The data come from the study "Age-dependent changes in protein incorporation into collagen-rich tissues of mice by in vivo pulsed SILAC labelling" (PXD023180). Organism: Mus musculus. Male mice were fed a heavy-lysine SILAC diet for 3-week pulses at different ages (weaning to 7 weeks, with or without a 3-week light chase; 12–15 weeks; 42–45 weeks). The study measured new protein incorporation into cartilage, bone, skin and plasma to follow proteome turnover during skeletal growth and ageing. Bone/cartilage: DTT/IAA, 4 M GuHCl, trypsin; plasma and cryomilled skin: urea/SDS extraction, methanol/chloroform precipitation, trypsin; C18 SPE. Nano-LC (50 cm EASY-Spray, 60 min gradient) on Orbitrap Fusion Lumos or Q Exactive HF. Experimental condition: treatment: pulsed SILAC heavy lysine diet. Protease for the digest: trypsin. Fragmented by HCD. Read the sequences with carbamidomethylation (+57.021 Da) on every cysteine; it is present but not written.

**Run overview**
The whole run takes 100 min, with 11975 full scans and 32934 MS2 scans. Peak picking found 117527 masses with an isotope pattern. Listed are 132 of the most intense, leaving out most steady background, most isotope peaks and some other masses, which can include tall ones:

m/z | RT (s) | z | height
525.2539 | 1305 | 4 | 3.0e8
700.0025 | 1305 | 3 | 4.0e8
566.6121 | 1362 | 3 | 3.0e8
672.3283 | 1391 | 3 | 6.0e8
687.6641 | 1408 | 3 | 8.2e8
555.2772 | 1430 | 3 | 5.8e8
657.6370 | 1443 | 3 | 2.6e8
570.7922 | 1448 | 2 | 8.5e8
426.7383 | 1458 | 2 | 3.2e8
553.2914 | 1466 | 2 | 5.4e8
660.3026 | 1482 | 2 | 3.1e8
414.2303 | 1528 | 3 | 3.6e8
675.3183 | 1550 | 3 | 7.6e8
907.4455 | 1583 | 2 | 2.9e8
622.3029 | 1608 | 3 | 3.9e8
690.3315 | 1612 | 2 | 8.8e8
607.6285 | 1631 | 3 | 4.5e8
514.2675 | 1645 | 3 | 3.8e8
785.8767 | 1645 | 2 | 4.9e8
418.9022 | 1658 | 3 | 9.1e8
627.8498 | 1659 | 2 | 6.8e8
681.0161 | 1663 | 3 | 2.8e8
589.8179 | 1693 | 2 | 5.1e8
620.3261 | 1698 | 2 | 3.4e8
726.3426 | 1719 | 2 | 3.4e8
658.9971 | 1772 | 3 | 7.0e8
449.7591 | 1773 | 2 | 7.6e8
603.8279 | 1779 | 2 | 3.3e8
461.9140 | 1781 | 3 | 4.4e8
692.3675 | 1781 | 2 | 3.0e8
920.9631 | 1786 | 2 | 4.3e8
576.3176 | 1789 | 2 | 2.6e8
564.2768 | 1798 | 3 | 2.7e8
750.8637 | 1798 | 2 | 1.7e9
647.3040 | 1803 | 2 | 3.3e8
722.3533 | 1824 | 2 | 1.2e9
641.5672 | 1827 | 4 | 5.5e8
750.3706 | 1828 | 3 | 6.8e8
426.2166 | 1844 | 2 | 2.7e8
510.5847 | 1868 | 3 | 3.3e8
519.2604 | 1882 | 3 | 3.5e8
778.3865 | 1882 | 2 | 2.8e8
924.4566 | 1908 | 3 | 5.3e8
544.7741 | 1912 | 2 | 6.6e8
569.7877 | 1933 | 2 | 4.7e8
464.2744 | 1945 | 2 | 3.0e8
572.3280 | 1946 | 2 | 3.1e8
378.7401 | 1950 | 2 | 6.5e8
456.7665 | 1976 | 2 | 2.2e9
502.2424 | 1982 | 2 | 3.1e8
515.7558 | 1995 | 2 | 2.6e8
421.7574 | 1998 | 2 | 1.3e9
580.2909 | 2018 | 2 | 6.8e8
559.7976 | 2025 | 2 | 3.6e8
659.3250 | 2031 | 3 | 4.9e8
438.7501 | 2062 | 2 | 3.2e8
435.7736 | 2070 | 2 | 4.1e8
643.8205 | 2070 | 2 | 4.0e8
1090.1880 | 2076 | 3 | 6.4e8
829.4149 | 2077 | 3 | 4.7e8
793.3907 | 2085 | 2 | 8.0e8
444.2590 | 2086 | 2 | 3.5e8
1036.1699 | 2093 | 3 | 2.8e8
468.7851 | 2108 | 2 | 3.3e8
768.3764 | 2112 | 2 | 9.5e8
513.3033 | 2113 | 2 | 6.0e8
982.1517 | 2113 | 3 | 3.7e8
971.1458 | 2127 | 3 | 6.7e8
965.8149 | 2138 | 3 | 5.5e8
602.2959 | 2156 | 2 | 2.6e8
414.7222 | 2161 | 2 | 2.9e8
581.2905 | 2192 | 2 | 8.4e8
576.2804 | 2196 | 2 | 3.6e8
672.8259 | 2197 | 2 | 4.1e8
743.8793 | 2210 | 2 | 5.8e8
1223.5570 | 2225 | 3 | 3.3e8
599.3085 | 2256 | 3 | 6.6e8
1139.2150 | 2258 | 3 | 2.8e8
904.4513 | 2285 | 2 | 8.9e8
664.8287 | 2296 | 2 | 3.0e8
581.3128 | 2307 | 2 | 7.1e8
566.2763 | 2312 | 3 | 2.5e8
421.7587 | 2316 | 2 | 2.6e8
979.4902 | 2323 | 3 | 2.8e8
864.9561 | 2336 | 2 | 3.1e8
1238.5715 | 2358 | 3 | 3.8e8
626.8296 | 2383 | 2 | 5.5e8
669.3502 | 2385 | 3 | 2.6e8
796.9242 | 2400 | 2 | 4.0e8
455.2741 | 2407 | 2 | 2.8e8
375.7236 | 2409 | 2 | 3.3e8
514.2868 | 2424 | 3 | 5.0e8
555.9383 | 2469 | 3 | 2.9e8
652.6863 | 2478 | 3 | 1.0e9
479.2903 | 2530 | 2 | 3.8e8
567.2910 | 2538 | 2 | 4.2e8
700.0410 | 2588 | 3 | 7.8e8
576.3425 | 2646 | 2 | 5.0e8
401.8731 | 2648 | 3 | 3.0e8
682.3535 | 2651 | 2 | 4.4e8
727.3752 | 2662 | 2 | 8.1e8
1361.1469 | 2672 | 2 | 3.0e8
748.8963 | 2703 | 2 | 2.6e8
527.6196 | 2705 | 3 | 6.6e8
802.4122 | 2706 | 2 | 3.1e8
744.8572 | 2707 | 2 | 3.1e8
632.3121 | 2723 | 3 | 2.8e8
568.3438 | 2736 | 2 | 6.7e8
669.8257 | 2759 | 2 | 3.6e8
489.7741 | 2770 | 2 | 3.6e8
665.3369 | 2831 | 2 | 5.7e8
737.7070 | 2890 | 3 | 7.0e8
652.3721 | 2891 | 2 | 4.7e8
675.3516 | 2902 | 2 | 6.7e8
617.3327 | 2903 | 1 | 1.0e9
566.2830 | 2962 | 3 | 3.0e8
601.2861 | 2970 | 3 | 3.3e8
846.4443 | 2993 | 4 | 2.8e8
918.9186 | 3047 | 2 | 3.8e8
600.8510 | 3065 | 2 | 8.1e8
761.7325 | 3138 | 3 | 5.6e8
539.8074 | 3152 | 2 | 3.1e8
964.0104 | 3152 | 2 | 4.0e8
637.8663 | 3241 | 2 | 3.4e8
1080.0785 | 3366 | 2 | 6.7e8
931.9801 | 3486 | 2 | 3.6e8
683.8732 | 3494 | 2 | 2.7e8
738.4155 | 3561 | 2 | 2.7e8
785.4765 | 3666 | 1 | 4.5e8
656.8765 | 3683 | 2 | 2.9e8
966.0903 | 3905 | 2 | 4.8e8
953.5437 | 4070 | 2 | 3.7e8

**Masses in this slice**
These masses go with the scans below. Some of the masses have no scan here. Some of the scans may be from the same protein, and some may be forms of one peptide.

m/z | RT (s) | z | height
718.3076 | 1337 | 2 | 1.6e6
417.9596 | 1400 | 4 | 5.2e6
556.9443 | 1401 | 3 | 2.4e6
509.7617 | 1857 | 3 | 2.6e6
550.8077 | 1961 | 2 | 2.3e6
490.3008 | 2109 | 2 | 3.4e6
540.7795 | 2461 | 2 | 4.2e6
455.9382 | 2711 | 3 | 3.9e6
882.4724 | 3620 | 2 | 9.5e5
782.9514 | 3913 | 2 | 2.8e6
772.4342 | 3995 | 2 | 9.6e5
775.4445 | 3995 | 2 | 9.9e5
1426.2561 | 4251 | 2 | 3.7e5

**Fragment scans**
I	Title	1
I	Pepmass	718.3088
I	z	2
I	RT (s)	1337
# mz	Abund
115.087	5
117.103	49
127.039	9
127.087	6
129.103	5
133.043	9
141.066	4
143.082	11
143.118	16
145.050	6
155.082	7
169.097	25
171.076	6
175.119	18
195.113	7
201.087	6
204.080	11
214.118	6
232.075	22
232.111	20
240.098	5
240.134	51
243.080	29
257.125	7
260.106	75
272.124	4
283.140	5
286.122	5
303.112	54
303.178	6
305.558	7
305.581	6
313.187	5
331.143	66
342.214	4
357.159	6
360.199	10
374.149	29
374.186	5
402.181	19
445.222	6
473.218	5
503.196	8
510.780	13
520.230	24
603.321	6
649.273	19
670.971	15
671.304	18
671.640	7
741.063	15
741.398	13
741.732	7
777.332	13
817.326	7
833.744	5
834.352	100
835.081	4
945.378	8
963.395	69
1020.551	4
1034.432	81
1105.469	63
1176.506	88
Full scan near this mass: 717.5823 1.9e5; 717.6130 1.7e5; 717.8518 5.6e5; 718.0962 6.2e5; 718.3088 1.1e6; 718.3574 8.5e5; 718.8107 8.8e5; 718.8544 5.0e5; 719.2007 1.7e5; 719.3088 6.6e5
Annotation:
ion	m/z
y1 +R	175.12
y3 +GA	303.18
y4 +G	360.20
y5 +C	520.23
y6 +E	649.27
y7 +Q	777.33
y8 +G	834.35
y9 +E	963.40
y10 +A	1034.43
y11 +A	1105.47
y12 +A	1176.51
b2 +VC	260.11
b3 +A	331.14
b4 +A	402.18
b5 +A	473.22
y8-NH3	817.33
y9-H2O	945.38
a2	232.11
a4	374.19
a5	445.22
internal AA-CO	115.09
internal AA	143.08
internal AE	201.09
internal CA-CO	204.08
internal AAA	214.12
internal CA	232.08
internal AAE	272.12
internal CAA	303.11
internal CAAA	374.15
imm. C(cam)	133.04
Shortlist: {"VCAAAEGQECGGAR": "99%"}

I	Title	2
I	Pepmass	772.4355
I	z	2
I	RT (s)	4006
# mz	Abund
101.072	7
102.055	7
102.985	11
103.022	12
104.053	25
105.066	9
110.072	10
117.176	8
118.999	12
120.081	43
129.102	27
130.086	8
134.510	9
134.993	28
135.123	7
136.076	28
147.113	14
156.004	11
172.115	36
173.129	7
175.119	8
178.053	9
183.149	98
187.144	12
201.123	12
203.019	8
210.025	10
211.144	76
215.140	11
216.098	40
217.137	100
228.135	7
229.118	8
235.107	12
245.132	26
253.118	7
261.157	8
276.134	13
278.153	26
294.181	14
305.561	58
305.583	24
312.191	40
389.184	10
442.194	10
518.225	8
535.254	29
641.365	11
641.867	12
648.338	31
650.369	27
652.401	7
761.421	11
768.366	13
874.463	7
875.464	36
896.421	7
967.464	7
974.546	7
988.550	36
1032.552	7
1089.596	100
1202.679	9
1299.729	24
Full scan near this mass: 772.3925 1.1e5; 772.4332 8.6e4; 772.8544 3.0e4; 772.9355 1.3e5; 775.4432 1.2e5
Annotation:
ion	m/z
y1 +K	147.11
y2 +M	278.15
y4 +QE	535.25
y5 +L	648.34
y6 +L	761.42
y7 +N	875.46
y8 +L	988.55
y9 +T	1089.60
y10 +L	1202.68
y11 +P	1299.73
y11++	650.37
b2 +ML	245.13
y1-H2O	129.10
y1-NH3	130.09
y3-H2O	389.18
y4-NH3	518.23
y11-H2O++	641.37
a2	217.14
internal LP-CO	183.15
internal LT-CO	187.14
internal LP	211.14
internal LT	215.14
internal LN	228.14
internal PLT-H2O	294.18
internal PLT	312.19
internal PLTLNL	652.40
imm. Q	101.07
imm. E	102.06
imm. M	104.05
y11-H2O++ 13C	641.87
Shortlist: {"MLPLTLNLLQEMK": "99%"}

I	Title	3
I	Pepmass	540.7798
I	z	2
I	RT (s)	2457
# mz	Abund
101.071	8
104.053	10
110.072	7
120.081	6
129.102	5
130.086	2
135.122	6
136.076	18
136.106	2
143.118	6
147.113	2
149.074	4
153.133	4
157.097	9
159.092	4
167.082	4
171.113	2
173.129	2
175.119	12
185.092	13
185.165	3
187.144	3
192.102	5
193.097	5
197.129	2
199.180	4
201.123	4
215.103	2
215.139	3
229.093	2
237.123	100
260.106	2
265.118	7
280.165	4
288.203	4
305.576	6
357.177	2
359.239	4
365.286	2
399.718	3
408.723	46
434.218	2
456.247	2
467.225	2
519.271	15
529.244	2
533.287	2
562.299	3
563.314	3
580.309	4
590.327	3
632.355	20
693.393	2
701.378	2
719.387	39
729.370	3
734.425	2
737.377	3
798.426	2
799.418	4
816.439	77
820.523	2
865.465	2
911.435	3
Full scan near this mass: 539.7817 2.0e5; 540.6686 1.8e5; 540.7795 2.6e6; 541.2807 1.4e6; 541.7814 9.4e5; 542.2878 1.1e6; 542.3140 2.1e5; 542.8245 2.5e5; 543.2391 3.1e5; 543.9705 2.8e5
Annotation:
ion	m/z
y1 +R	175.12
y2 +L	288.20
y3 +A	359.24
y4 +C	519.27
y5 +L	632.36
y6 +S	719.39
y7 +P	816.44
y7++	408.72
b2 +TY	265.12
y6-H2O	701.38
y7-H2O	798.43
y7-NH3	799.42
y7-H2O++	399.72
a2	237.12
internal PS-CO	157.10
internal PS-H2O	167.08
internal SL-CO	173.13
internal PS	185.09
internal SL	201.12
internal PSLCA	529.24
imm. Y	136.08
Shortlist: {"TYPSLCALR": "99%"}

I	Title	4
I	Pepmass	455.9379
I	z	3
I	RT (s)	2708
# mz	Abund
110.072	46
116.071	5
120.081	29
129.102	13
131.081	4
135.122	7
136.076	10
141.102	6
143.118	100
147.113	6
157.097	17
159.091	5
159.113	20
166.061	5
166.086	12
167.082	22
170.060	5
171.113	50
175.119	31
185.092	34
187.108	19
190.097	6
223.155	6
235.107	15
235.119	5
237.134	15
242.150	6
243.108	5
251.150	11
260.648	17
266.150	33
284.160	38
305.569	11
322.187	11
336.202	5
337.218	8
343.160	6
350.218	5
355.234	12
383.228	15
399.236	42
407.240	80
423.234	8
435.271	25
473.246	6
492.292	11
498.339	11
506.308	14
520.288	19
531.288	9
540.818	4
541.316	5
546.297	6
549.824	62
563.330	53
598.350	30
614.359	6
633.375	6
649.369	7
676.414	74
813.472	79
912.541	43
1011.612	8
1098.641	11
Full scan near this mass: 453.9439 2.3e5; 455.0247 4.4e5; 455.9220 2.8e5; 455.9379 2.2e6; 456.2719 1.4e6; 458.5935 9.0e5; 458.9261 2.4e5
Annotation:
ion	m/z
y1 +R	175.12
y2 +F	322.19
y3 +L	435.27
y4 +Q	563.33
y5 +L	676.41
y6 +H	813.47
y6++	407.24
y7 +V	912.54
y8 +V	1011.61
y8++	506.31
y9 +S	1098.64
y9++	549.82
y10++ +P	598.35
y10+++	399.24
b2 +VA	171.11
y9-H2O++	540.82
y9-NH3++	541.32
a2	143.12
internal PS-CO	157.10
internal SV-CO	159.11
internal PS-H2O	167.08
internal PS	185.09
internal SV	187.11
internal HL-CO	223.16
internal VH	237.13
internal LQ	242.15
internal HL	251.15
internal PSV-H2O	266.15
internal PSV	284.16
internal VVH	336.20
internal VHL	350.22
internal LQL	355.23
internal PSVV	383.23
internal SVVH	423.23
internal HLQL	492.29
internal PSVVH	520.29
internal PSVVHL	633.38
imm. H	110.07
imm. F	120.08
Shortlist: {"VAPSVVHLQLFR": "99%"}

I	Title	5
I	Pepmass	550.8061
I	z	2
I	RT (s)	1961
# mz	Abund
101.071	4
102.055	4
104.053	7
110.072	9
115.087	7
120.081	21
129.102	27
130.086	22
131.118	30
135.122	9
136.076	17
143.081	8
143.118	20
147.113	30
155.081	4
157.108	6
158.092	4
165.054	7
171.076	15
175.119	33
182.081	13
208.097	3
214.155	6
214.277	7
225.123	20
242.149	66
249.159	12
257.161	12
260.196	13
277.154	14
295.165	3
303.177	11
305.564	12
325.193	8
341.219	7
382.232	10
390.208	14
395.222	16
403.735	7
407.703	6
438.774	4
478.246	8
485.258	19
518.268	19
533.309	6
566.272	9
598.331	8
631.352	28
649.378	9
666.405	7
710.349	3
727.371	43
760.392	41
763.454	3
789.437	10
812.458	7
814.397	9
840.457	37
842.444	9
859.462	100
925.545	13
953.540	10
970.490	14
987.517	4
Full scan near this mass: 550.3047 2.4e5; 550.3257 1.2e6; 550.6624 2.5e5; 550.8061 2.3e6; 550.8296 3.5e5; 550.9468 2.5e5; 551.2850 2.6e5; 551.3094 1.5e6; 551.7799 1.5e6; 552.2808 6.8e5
Annotation:
ion	m/z
y1 +R	175.12
y3 +GA	303.18
y4 +S	390.21
y5 +Q	518.27
y6 +L	631.35
y7 +E	760.39
y8 +V	859.46
y9 +Q	987.52
b2 +IQ	242.15
b3 +V	341.22
y1-H2O	157.11
y1-NH3	158.09
y9-NH3	970.49
y9-H2O++	485.26
b2-NH3	225.12
a2	214.16
imm. Q	101.07
imm. E	102.06
Shortlist: {"IQVELQSGAR": "99%"}

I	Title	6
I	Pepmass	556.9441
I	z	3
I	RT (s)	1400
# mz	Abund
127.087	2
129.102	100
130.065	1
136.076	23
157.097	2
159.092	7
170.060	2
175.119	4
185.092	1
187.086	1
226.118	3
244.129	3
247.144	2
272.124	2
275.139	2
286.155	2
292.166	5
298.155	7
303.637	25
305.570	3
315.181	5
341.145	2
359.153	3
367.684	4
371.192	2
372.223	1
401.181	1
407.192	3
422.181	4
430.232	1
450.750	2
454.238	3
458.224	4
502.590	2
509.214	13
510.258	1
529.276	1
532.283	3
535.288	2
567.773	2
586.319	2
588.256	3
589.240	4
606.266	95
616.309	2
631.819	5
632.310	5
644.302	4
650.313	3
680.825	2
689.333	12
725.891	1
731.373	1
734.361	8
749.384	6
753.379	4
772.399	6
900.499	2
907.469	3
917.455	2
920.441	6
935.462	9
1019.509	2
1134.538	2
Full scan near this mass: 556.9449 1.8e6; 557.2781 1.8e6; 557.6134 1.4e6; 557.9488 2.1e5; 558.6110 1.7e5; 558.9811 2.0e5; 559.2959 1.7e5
Annotation:
ion	m/z
y1 +R	175.12
y3 +SC	422.18
y4 +S	509.21
y5 +P	606.27
y5++	303.64
y6 +K	734.36
y6++	367.68
y7 +W	920.44
y8 +V	1019.51
y8++	510.26
y9 +D	1134.54
y9++	567.77
y10++ +K	631.82
y11++ +D	689.33
y12++ +K	753.38
y12+++	502.59
b2 +YK	292.17
b3 +D	407.19
b4 +K	535.29
b5 +D	650.31
b6 +V	749.38
b7 +W	935.46
b8++ +K	532.28
y5-H2O	588.26
y5-NH3	589.24
y11-NH3++	680.83
b2-NH3	275.14
b5-H2O	632.31
b6-H2O	731.37
b7-H2O	917.46
a7	907.47
internal PS-CO	157.10
internal PS	185.09
internal KD	244.13
internal PSS	272.12
internal VW	286.16
internal WK	315.18
internal DKD	359.15
internal KDK	372.22
internal DVW	401.18
internal DKDV	458.22
internal KDVW	529.28
imm. Y	136.08
imm. W	159.09
Shortlist: {"YKDKDVWKPSSCR": "99%"}

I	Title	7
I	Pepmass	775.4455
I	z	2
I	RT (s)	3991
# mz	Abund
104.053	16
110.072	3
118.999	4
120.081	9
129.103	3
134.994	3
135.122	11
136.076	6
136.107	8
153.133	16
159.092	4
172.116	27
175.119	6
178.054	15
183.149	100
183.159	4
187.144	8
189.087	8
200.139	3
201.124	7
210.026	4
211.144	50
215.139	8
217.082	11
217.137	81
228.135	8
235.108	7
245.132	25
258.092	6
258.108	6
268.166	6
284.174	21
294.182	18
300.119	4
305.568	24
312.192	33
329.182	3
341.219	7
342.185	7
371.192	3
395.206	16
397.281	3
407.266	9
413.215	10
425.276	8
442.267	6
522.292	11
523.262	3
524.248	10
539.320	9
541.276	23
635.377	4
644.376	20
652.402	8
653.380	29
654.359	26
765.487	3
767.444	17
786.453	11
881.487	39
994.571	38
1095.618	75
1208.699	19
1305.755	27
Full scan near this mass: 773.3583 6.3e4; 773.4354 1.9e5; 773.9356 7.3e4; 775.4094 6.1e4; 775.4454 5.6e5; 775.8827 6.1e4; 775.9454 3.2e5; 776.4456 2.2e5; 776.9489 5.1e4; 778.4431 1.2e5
Relative to scan 2, the neutral mass is about 6.02 Da heavier. The peaks in common include that scan's b2. Moved by the same mass: that scan's y1 to 153.13, y2 to 284.17, y4 to 541.28, y5 to 654.36, y6 to 767.44.
Annotation:
ion	m/z
y1 +K(+6)	153.13
y2 +M	284.17
y3 +E	413.22
y4 +Q	541.28
y5 +L	654.36
y6 +L	767.44
y7 +N	881.49
y8 +L	994.57
y9 +T	1095.62
y10 +L	1208.70
y11 +P	1305.76
y11++	653.38
b2 +ML	245.13
b3 +P	342.19
y1-H2O	135.12
y1-NH3	136.11
y3-H2O	395.21
y4-H2O	523.26
y4-NH3	524.25
y11-H2O++	644.38
a2	217.14
internal LP-CO	183.15
internal LT-CO	187.14
internal LN-CO	200.14
internal LP	211.14
internal LT	215.14
internal LN	228.14
internal QE	258.11
internal PLT-H2O	294.18
internal PLT	312.19
internal TLN	329.18
internal LNL	341.22
internal LQE	371.19
internal LPLT	425.28
internal LTLN	442.27
internal PLTLN	539.32
internal PLTLNL	652.40
imm. M	104.05
Shortlist: {"MLPLTLNLLQEMK(+6)": "99%"}

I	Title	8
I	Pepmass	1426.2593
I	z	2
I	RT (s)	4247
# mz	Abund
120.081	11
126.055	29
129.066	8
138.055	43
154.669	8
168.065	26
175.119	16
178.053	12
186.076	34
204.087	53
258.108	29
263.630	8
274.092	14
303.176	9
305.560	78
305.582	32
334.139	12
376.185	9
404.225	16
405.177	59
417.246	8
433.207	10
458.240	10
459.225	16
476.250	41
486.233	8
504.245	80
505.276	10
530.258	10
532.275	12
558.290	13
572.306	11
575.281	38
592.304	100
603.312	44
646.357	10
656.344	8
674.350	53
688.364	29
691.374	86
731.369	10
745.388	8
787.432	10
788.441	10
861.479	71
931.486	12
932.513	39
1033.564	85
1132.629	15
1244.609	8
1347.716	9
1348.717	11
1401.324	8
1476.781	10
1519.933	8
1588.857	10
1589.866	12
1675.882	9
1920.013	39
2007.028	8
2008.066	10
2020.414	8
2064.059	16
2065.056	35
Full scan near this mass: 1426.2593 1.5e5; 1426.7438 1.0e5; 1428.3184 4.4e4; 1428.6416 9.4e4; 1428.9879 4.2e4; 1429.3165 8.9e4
Annotation:
ion	m/z
y1 +R	175.12
y2 +Q	303.18
y3 +T	404.23
y4 +T	505.28
y5 +S	592.30
y6 +V	691.37
y8 +GI	861.48
y9 +A	932.51
y10 +T	1033.56
y11 +V	1132.63
y13 +NT	1347.72
y15 +LQ	1588.86
y16 +S	1675.88
y18 +PF	1920.01
y19 +S	2007.03
y20 +G	2064.06
b2 +AG	129.07
b3 +E	258.11
b4 +F	405.18
b5 +V	504.25
b6 +V	603.31
b7 +A	674.35
b8 +L	787.43
b10 +GS	931.49
y5-NH3	575.28
b5-H2O	486.23
b7-H2O	656.34
a5	476.25
a7	646.36
internal GEF	334.14
internal EFV	376.19
internal FVVA	417.25
internal GEFV	433.21
imm. F	120.08
b8 13C	788.44
y13 13C	1348.72
y15 13C	1589.87
y20 13C	2065.06
Shortlist: {"AGEFVVALGSPFSLQNTVTAGIVSTTQR picked at isotope +1": "99%"}

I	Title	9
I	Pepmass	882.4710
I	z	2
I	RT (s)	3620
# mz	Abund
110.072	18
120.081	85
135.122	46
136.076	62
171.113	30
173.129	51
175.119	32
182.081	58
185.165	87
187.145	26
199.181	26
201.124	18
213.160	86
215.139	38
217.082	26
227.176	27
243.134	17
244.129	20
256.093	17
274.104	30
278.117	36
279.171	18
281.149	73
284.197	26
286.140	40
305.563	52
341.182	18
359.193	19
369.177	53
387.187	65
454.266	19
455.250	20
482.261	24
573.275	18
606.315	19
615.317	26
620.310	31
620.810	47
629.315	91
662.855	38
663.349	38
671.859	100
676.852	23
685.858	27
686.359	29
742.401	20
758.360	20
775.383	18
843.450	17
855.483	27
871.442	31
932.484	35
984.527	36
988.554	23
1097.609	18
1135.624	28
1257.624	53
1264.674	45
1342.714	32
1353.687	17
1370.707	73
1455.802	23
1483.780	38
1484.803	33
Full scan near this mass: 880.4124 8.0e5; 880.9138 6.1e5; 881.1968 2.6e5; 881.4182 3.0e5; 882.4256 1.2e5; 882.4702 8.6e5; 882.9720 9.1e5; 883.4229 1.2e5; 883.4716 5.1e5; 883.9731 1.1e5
Annotation:
ion	m/z
y1 +Y	182.08
y2 +V	281.15
y9	988.55
y10 +F	1135.62
y11 +E	1264.67
b2 +IG	171.11
b3 +D	286.14
b4 +T	387.19
b6 +IE	629.32
b8 +FR	932.48
b12	1257.62
b13 +L	1370.71
b13++	685.86
b14 +L	1483.78
b14++	742.40
b4-H2O	369.18
b5-H2O	482.26
b12-H2O++	620.31
b13-NH3	1353.69
b13-H2O++	676.85
a4	359.19
a13	1342.71
a14	1455.80
internal LV-CO	185.17
internal TI-CO	187.15
internal LL-CO	199.18
internal LV	213.16
internal TI	215.14
internal DT	217.08
internal LL	227.18
internal IE	243.13
internal GDT-H2O	256.09
internal GDT	274.10
internal GLL	284.20
imm. F	120.08
imm. Y	136.08
b12-H2O++ 13C	620.81
b13++ 13C	686.36
Shortlist: {"IGDTIEFRGPNGLLVY": "99%"}

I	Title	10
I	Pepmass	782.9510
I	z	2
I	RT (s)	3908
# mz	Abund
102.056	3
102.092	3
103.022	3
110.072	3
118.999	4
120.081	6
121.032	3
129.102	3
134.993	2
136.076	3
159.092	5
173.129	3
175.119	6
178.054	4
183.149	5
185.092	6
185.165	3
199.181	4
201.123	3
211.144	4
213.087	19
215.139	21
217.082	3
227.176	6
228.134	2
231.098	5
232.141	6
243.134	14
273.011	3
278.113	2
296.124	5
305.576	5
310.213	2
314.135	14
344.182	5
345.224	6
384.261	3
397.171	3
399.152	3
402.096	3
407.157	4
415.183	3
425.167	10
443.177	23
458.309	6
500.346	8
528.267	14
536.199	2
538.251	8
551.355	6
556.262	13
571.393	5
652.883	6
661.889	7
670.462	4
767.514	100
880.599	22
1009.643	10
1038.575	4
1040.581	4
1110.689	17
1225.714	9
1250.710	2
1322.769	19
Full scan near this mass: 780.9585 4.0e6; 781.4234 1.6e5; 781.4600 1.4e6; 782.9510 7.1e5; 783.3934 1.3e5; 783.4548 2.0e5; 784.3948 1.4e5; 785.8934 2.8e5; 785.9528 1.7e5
Annotation:
ion	m/z
y1 +R	175.12
y2 +G	232.14
y3 +L	345.22
y4 +L	458.31
y5 +L	571.39
y6 +V	670.46
y7 +P	767.51
y7++	384.26
y8 +L	880.60
y9 +E	1009.64
y10 +T	1110.69
y11 +D	1225.71
y12 +P	1322.77
y12++	661.89
b2 +IE	243.13
b5 +PDT	556.26
y12-H2O++	652.88
b5-H2O	538.25
a2	215.14
a5	528.27
internal LP-CO	183.15
internal PD-CO	185.09
internal LL-CO	199.18
internal LP	211.14
internal PD	213.09
internal DT	217.08
internal LL	227.18
internal TE	231.10
internal PDT-H2O	296.12
internal LPV	310.21
internal PDT	314.14
internal TEL	344.18
internal EPDT	443.18
imm. E	102.06
Shortlist: {"IEPDTELPVLLLGR": "99%"}

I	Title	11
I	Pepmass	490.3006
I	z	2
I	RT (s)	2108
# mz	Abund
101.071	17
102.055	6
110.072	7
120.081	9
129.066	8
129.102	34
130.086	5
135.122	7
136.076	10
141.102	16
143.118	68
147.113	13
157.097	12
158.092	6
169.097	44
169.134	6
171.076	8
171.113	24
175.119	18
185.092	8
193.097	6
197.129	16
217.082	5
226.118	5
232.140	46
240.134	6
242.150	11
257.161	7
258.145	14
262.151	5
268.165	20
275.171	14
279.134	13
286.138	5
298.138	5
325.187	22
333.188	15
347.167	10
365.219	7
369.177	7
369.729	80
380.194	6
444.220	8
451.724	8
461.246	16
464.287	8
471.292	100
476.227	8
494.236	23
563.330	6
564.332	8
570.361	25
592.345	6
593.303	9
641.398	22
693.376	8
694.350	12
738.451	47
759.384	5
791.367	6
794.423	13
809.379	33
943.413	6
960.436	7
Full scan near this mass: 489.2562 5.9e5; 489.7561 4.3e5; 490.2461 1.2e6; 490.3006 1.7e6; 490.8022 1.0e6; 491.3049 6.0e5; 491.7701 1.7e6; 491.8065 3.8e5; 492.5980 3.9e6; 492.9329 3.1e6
Annotation:
ion	m/z
y1 +K	147.11
y2 +Q	275.17
y4 +PV	471.29
y5 +V	570.36
y6 +A	641.40
y7 +P	738.45
y7++	369.73
b2 +GA	129.07
b3 +L	242.15
y1-H2O	129.10
y1-NH3	130.09
y2-H2O	257.16
y2-NH3	258.15
a2	101.07
internal PAV	268.17
internal PVQ	325.19
internal PAVP	365.22
internal PAVPV	464.29
internal PAVPVQ	592.35
Shortlist: {"GALPAVPVQK": "99%"}

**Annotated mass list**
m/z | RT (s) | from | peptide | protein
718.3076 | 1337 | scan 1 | VCAAAEGQECGGAR | Htra4
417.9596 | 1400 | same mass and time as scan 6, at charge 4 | YKDKDVWKPSSCR | Col2a1
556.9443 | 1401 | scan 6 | YKDKDVWKPSSCR | Col2a1
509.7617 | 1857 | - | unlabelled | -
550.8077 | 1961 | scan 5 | IQVELQSGAR | Htra4
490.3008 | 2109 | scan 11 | GALPAVPVQK | Htra4
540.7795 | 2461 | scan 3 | TYPSLCALR | Htra4
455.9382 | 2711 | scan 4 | VAPSVVHLQLFR | Htra4
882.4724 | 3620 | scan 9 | IGDTIEFRGPNGLLVY | Cyb5r3
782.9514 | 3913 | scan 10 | IEPDTELPVLLLGR | Htra4
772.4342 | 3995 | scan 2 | MLPLTLNLLQEMK | Htra4
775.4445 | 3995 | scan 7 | MLPLTLNLLQEMK(+6) | Htra4
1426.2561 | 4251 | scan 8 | AGEFVVALGSPFSLQNTVTAGIVSTTQR picked at isotope +1 | Htra4

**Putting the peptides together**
- Scans 1, 2, 3, 4, 5, 7, 8, 10 and 11: 8 peptides of Serine protease HTRA4 (Htra4, A2RT60). These scans cover residues 70-83, 128-136, 146-155, 183-194, 232-241, 260-273, 279-306 and 391-403 of its 483 residues.